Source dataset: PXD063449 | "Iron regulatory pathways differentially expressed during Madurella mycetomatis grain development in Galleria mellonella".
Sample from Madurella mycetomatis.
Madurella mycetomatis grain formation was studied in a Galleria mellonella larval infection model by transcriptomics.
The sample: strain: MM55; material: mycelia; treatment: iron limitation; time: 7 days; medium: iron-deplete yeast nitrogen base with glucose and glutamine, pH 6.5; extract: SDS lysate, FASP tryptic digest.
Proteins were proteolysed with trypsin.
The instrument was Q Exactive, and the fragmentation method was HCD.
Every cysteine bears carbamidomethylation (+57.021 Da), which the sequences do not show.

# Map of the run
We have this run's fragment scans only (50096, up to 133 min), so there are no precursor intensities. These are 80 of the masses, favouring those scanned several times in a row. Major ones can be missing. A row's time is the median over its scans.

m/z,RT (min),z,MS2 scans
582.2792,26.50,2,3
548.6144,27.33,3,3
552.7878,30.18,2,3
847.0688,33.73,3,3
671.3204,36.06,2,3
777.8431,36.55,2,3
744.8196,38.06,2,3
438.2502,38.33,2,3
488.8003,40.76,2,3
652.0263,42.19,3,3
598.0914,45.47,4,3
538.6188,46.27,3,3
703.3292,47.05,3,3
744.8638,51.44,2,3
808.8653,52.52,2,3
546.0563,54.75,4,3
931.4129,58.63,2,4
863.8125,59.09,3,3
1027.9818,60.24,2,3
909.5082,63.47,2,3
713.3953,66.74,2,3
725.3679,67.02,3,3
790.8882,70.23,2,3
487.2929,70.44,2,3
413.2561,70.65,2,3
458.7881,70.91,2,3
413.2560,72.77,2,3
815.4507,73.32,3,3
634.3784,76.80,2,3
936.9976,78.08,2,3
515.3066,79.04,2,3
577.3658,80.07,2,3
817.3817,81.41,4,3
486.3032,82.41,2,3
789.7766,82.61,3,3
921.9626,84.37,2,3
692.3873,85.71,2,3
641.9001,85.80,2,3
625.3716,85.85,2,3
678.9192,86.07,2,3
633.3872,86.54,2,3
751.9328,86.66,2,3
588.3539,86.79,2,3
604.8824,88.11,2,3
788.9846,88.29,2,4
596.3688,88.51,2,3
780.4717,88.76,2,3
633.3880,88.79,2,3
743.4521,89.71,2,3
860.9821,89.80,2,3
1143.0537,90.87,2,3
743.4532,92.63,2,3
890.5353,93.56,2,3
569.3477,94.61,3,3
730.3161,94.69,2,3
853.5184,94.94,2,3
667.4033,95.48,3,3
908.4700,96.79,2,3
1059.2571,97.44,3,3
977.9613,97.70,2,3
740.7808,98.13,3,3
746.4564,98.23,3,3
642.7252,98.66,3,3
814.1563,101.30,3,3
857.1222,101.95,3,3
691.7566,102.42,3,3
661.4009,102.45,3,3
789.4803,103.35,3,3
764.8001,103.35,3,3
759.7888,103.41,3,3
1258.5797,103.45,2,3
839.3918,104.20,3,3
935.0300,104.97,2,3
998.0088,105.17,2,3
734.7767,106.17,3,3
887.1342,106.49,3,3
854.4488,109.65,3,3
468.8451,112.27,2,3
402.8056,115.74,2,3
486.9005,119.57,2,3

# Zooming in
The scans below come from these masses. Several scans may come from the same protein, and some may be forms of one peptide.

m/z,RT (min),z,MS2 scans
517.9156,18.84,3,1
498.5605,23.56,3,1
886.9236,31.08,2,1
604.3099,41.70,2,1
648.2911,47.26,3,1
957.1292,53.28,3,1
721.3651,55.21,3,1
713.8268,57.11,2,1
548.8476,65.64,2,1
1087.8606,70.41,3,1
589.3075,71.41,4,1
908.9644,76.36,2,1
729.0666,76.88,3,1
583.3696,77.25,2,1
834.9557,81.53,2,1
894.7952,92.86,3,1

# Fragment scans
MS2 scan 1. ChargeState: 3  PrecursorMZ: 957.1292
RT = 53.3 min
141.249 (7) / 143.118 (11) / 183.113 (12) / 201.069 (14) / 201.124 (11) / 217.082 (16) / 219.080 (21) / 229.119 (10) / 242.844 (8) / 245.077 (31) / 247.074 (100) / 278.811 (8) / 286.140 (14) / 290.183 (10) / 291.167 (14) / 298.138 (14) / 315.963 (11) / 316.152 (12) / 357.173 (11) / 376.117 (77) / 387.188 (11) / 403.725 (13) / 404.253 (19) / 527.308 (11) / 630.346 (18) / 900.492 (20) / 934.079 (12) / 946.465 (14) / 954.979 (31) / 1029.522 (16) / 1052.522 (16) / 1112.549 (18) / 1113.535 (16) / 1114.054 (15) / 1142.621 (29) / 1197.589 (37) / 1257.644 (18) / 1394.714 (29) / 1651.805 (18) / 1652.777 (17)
Proposed peptide: MDEVGLDTVASVEQHDLERNPELGSK selected as M+1 [99%]
Fragment matches:
int(TV-H2O)	183.113
int(TV)	201.124
int(DT)	217.082
a2	219.080
int(EV)	229.119
int(DE)	245.077
b2	247.074
int(EVG)	286.140
y3	291.167
int(DTV-H2O)	298.138
int(DTV)	316.152
b3	376.117
int(GLDT)	387.188
y4	404.253
y6	630.346
y8	900.492
y17-NH3++	946.465
y17++	954.979
y9	1029.522
y20++	1112.549
y10	1142.621
y22++	1197.589
y11	1257.644
y12	1394.714
y14	1651.805

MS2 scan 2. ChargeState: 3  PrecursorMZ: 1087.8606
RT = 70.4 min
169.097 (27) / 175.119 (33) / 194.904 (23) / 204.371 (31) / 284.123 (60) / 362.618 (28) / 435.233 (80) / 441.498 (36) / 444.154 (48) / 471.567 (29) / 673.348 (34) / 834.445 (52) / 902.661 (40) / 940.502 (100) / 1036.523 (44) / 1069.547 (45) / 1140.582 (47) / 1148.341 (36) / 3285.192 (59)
Proposed peptide: SLPADCILASNSSSLTTAEMAAEGPLTHPYR selected as M+1 [60%]
Fragment matches:
y1	175.119
int(PAD)	284.123
y3	435.233
int(PADC)	444.154
y5	673.348
y8	940.502
y9	1069.547
y10	1140.582

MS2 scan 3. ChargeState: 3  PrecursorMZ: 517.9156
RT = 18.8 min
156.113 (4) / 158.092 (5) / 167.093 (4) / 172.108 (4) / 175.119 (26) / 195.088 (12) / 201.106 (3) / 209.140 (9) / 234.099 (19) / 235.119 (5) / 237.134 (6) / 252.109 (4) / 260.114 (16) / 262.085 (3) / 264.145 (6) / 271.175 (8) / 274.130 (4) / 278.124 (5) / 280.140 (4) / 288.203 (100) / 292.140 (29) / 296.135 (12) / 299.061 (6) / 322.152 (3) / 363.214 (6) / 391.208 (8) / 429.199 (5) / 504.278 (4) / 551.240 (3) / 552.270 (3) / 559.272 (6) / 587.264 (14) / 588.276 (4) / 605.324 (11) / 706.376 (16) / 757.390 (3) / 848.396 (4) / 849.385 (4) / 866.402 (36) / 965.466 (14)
Proposed peptide: GTHPGHVCTTTDLR [99%]
Fragment matches:
y1-NH3	158.092
int(GH-CO)	167.093
y1	175.119
int(GH)	195.088
int(HV-CO)	209.140
int(HP)	235.119
int(HV)	237.134
int(CT)	262.085
y2-NH3	271.175
b3-H2O	278.124
y2	288.203
int(HPG)	292.140
b3	296.135
int(PGHV)	391.208
int(HPGH)	429.199
y4	504.278
int(PGHVC)	551.240
a6	559.272
b6	587.264
y5	605.324
y6	706.376
y7-H2O	848.396
y7-NH3	849.385
y7	866.402
y8	965.466

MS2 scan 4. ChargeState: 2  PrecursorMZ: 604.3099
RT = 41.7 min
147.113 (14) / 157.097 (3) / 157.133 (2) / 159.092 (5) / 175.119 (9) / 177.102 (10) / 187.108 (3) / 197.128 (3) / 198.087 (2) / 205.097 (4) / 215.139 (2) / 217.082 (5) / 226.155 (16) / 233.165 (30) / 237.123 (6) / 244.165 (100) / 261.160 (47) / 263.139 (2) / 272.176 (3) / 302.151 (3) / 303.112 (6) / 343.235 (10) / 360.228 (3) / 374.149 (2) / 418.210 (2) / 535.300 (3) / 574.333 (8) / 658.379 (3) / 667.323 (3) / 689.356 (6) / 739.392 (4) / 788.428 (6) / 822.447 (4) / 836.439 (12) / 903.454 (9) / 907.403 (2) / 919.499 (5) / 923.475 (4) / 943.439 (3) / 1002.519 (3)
Proposed peptide: GVQSPGFVFNR [80%]
Fragment matches:
b2	157.097
y1	175.119
y4	535.300
y6	739.392
y7	836.439
y8	923.475

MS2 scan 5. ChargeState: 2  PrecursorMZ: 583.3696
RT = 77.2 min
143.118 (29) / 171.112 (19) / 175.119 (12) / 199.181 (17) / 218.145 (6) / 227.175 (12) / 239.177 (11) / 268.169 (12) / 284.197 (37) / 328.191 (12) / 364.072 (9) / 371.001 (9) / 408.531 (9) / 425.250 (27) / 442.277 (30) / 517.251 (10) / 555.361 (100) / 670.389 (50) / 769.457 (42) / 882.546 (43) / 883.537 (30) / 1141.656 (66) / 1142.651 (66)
Proposed peptide: GLILVDLPGLR [99%]
Fragment matches:
a2	143.118
b2	171.112
y1	175.119
int(LI-CO)	199.181
int(LI)	227.175
b3	284.197
y4-NH3	425.250
y4	442.277
y5	555.361
y6	670.389
y7	769.457
y8	882.546

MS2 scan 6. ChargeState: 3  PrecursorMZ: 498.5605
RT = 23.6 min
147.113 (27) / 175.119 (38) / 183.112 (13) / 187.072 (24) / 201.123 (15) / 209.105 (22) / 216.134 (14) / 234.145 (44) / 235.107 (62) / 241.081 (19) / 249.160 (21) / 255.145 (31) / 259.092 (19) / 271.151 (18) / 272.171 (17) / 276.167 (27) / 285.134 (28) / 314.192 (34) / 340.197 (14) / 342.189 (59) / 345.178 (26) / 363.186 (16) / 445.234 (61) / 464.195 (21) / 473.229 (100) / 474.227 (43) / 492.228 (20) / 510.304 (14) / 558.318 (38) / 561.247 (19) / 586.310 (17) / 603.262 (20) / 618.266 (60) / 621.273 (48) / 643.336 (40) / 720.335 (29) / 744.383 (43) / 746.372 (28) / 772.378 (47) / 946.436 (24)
Proposed peptide: DFFHAEKGPCER selected as M+1 [99%]
Fragment matches:
y1	175.119
a2	235.107
y3	464.195
parent-H2O+++	492.228
y4	561.247
b5	618.266
y6	746.372
y8	946.436

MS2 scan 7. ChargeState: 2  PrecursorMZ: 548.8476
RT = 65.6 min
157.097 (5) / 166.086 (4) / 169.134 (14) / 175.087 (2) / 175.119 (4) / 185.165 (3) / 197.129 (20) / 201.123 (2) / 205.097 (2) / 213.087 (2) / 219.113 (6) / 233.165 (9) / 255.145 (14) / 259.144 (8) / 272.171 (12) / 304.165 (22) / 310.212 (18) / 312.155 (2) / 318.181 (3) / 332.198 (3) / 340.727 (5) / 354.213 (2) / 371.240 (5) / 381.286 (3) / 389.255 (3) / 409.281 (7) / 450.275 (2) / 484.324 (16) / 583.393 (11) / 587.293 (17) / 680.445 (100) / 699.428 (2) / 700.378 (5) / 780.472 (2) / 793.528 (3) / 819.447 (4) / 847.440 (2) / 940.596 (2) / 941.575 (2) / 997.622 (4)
Proposed peptide: VGFIPVIVPR [99%]
Fragment matches:
b2	157.097
int(PV-CO)	169.134
y1	175.119
int(PV)	197.129
int(GF)	205.097
y2-NH3	255.145
y2	272.171
b3	304.165
int(IPV)	310.212
int(GFI)	318.181
y6++	340.727
y3-NH3	354.213
y3	371.240
int(PVIV)	409.281
y4	484.324
y5	583.393
y6	680.445
y7	793.528
y8	940.596
y9	997.622

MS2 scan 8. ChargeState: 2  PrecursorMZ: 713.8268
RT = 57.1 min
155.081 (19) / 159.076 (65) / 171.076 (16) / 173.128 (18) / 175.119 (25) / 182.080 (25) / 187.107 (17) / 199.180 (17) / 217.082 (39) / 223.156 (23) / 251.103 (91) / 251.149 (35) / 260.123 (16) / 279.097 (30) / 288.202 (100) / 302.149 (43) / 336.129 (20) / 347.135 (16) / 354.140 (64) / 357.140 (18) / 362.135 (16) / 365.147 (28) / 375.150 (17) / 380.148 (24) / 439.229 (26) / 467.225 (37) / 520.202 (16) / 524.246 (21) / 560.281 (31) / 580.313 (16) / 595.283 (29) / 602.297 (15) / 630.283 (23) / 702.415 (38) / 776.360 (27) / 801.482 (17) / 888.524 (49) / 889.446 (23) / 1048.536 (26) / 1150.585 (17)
Proposed peptide: SATDYITDHLGAY [99%]
Fragment matches:
b2	159.076
y1	182.080
b3	260.123
int(TDH-H2O)	336.129
int(TDH)	354.140
b4-H2O	357.140
b4	375.150
int(ITDH)	467.225
b5-H2O	520.202
y5	560.281
y7	776.360
y8	889.446

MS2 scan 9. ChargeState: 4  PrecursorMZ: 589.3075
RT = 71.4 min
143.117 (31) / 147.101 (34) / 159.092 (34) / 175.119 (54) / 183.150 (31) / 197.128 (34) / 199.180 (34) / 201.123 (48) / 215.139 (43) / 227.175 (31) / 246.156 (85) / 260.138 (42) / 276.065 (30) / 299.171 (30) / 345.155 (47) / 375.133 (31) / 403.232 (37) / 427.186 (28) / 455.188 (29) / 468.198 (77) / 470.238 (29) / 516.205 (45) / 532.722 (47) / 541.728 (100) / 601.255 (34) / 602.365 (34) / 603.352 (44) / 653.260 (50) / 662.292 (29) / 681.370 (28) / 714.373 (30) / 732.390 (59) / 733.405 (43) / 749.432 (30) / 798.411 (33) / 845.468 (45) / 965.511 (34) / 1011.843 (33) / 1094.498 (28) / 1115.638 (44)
Proposed peptide: DREDHQATEIQALIESLNAAK selected as M+2 [90%]
Fragment matches:
y2-NH3	201.123
int(LNA)	299.171
y4	403.232
b8-H2O++	468.198
b4	516.205
b9-H2O++	532.722
b9++	541.728
y6	603.352
b5	653.260
b11++	662.292
y7-H2O	714.373
y7	732.390
y8	845.468

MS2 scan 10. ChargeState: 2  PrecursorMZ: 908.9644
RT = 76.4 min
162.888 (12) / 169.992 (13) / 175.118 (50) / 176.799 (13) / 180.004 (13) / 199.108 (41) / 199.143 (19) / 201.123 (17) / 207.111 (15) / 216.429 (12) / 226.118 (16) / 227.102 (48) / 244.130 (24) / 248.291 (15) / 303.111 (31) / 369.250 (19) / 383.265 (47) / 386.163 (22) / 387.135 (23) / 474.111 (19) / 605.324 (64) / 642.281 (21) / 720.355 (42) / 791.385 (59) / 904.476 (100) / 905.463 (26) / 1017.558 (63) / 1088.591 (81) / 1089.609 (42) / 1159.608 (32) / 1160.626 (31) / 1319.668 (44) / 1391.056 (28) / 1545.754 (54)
Proposed peptide: ASLPECAALLADLTSER [90%]
Fragment matches:
y1	175.118
int(PE-CO)	199.108
int(SL)	201.123
int(PE)	227.102
int(CAA)	303.111
int(AALL)	369.250
int(PEC)	387.135
y5	605.324
y6	720.355
y7	791.385
y8	904.476
y9	1017.558
y10	1088.591
y12	1319.668
y14	1545.754

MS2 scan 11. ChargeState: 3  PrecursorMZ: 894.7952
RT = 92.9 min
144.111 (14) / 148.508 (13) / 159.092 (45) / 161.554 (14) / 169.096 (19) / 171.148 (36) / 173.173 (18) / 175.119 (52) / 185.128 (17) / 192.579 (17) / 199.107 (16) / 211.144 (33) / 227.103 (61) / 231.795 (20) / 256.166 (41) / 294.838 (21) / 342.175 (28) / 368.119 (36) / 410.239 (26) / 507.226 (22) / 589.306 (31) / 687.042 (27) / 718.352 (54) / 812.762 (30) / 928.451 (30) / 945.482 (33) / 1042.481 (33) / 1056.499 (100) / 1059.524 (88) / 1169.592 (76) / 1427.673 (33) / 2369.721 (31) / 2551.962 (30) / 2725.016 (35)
Proposed peptide: IAVEYIHDDIPELLNNIELWDR selected as M+2 [90%]
Fragment matches:
W immonium	159.092
y1	175.119
b2	185.128
int(PE-CO)	199.107
int(IP)	211.144
int(PE)	227.103
int(LNN)	342.175
int(HDD)	368.119
y4	589.306
y5	718.352
y7-NH3	928.451
y7	945.482
b9	1056.499
y8	1059.524
b10	1169.592

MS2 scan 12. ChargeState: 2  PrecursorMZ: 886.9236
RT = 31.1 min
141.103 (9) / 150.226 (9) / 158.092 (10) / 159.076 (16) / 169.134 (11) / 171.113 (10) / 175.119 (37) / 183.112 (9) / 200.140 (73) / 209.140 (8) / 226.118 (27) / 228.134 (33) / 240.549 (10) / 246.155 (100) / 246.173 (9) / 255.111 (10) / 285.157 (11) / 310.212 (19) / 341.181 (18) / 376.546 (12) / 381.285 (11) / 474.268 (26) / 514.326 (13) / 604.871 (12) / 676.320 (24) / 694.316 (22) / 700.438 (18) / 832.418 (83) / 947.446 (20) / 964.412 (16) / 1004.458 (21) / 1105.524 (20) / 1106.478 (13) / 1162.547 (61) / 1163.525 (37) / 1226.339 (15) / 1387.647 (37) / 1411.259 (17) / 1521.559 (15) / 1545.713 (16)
Proposed peptide: NIGTPQGTGDGVSDIDAR [99%]
Fragment matches:
y1-NH3	158.092
int(GT)	159.076
int(IG)	171.113
y1	175.119
a2	200.140
int(PQ)	226.118
b2	228.134
y2	246.155
b3	285.157
y4	474.268
y6	676.320
y14++	694.316
y8	832.418
y9	947.446
y10	1004.458
y11	1105.524
y12	1162.547
y14	1387.647
y16	1545.713

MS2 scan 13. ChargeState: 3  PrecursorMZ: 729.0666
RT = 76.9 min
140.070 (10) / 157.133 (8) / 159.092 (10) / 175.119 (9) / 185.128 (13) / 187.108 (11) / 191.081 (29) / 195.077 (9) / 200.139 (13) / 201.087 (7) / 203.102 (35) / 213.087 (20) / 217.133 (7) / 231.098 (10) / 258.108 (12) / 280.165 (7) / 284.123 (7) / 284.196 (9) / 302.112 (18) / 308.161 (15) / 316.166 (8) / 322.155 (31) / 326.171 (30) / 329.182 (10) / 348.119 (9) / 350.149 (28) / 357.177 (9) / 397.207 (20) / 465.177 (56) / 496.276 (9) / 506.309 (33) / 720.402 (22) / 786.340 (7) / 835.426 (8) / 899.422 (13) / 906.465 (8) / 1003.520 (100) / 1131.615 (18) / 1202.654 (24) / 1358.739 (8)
Proposed peptide: ETLAVLAEGVAKPADVDALFR [99%]
Fragment matches:
int(LA-CO)	157.133
y1	175.119
int(LA)	185.128
int(AK)	200.139
int(AE)	201.087
a2	203.102
b2-H2O	213.087
b2	231.098
int(AEG)	258.108
int(PAD)	284.123
int(LAV)	284.196
b3-H2O	326.171
int(AEGV)	357.177
b4-H2O	397.207
b5-H2O	496.276
y4	506.309
y6	720.402
y7	835.426
y8	906.465
y9	1003.520
y10	1131.615
y11	1202.654
y13	1358.739

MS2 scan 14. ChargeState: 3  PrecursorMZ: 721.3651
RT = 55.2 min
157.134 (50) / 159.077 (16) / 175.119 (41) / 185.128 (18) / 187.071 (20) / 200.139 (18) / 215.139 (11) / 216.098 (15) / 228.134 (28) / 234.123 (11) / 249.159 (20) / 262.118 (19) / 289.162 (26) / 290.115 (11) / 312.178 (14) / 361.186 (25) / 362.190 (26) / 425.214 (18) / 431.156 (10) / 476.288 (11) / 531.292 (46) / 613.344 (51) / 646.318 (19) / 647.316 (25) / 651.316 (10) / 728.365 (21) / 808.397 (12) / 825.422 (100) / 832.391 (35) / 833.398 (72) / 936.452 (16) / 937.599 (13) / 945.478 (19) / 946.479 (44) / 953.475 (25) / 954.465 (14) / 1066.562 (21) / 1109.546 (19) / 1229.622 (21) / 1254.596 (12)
Proposed peptide: ALESSQFGLYLQPDSTIHR [99%]
Fragment matches:
a2	157.134
y1	175.119
b2	185.128
y2	312.178
y5	613.344
y6	728.365
y7-NH3	808.397
y7	825.422
y8-NH3	936.452
y8	953.475
y9	1066.562
y10	1229.622
Probable second peptide in the scan: GEGSYLWDIENR (2+, m/z 719.83): b2 187.071, y2 289.162, y4 531.292, y5 646.318, y6 832.391, y7 945.478

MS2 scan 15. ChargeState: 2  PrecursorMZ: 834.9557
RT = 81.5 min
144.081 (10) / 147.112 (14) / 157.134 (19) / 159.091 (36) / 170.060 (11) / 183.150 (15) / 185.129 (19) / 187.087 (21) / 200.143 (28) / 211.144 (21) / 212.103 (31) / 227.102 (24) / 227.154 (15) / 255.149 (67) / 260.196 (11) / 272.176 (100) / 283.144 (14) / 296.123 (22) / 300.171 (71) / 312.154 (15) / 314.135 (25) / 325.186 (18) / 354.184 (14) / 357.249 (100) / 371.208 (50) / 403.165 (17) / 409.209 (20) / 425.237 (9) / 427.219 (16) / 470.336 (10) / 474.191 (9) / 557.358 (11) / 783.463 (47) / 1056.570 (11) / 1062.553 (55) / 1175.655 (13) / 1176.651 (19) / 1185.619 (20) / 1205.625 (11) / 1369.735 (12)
Proposed peptide: WLAIECLPESLPLK [99%]
Fragment matches:
y1	147.112
int(LA-CO)	157.134
W immonium	159.091
int(LP-CO)	183.150
int(LA)	185.129
int(LP)	211.144
int(PE)	227.102
y2	260.196
a2	272.176
int(PES-H2O)	296.123
b2	300.171
int(PES)	314.135
y3	357.249
b3	371.208
int(IEC)	403.165
int(LPES)	427.219
y4	470.336
y5	557.358
y7	783.463
y9	1056.570
y10	1185.619
y12	1369.735

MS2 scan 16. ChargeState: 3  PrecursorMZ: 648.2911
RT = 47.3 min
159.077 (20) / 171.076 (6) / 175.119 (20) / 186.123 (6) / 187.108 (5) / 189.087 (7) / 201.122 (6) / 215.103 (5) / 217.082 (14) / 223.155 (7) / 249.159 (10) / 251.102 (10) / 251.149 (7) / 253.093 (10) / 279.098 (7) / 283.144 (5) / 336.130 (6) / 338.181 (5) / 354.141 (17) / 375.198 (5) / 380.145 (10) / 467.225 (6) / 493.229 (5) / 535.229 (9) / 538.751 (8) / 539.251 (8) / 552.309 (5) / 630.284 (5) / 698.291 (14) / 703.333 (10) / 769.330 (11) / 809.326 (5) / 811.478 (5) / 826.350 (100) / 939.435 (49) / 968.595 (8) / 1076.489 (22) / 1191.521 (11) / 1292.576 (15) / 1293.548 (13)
Relative to scan 8, the neutral mass is about 516.21 Da heavier. Shared peaks include that scan's b2. Moved by the same mass: scan 8's y1 to 698.291 (y5 here), y5 to 1076.489 (y9 here), y7 to 1292.576 (y11 here).
Proposed peptide: SATDYITDHLGAYCAER [99%]
Fragment matches:
b2	159.077
y1	175.119
int(TD-CO)	189.087
int(TD)	217.082
int(HL-CO)	223.155
int(DY-CO)	251.102
int(HL)	251.149
int(DH)	253.093
int(DY)	279.098
int(TDH-H2O)	336.130
int(TDH)	354.141
y3	375.198
int(TDY)	380.145
int(ITDH)	467.225
int(TDYI)	493.229
y4	535.229
y9++	538.751
y9++ isotope	539.251
y5	698.291
y12++	703.333
y6	769.330
y7-NH3	809.326
y7	826.350
y8	939.435
y9	1076.489
y10	1191.521
y11	1292.576

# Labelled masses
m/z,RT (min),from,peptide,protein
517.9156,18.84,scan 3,GTHPGHVCTTTDLR,3-hydroxybutyryl-CoA dehydrogenase (A0A175WAR2)
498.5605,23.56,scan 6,DFFHAEKGPCER selected as M+1,3-hydroxybutyryl-CoA dehydrogenase (A0A175WAR2)
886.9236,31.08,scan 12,NIGTPQGTGDGVSDIDAR,Nuclear GTPase SLIP-GC (A0A175VZF8)
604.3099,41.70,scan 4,GVQSPGFVFNR (uncertain),"3-hydroxybutyryl-CoA dehydrogenase (A0A175WAR2), if the peptide is right"
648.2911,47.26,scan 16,SATDYITDHLGAYCAER,3-hydroxybutyryl-CoA dehydrogenase (A0A175WAR2)
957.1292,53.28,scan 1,MDEVGLDTVASVEQHDLERNPELGSK selected as M+1,3-hydroxybutyryl-CoA dehydrogenase (A0A175WAR2)
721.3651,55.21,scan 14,ALESSQFGLYLQPDSTIHR,Nuclear GTPase SLIP-GC (A0A175VZF8)
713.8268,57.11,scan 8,SATDYITDHLGAY,3-hydroxybutyryl-CoA dehydrogenase (A0A175WAR2)
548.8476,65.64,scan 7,VGFIPVIVPR,3-hydroxybutyryl-CoA dehydrogenase (A0A175WAR2)
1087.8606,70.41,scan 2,SLPADCILASNSSSLTTAEMAAEGPLTHPYR selected as M+1 (uncertain),"3-hydroxybutyryl-CoA dehydrogenase (A0A175WAR2), if the peptide is right"
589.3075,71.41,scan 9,DREDHQATEIQALIESLNAAK selected as M+2,Nuclear GTPase SLIP-GC (A0A175VZF8)
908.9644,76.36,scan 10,ASLPECAALLADLTSER,Nuclear GTPase SLIP-GC (A0A175VZF8)
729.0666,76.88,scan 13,ETLAVLAEGVAKPADVDALFR,3-hydroxybutyryl-CoA dehydrogenase (A0A175WAR2)
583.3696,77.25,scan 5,GLILVDLPGLR,Nuclear GTPase SLIP-GC (A0A175VZF8)
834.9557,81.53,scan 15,WLAIECLPESLPLK,3-hydroxybutyryl-CoA dehydrogenase (A0A175WAR2)
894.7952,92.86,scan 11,IAVEYIHDDIPELLNNIELWDR selected as M+2,Nuclear GTPase SLIP-GC (A0A175VZF8)

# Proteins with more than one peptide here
- Scans 1, 3, 6, 7, 8, 13, 15 and 16: 8 peptides of 3-hydroxybutyryl-CoA dehydrogenase (MMYC01_202713, A0A175WAR2). These scans cover residues 207-237, 265-278, 356-365 and 384-442 of its 493 residues. Scans 2 and 4 may belong here too.
- Scans 5, 9, 10, 11, 12 and 14: 6 peptides of Nuclear GTPase SLIP-GC (MMYC01_207271, A0A175VZF8). These scans cover residues 132-149, 253-271, 436-452, 479-489, 557-577 and 702-723 of its 1042 residues.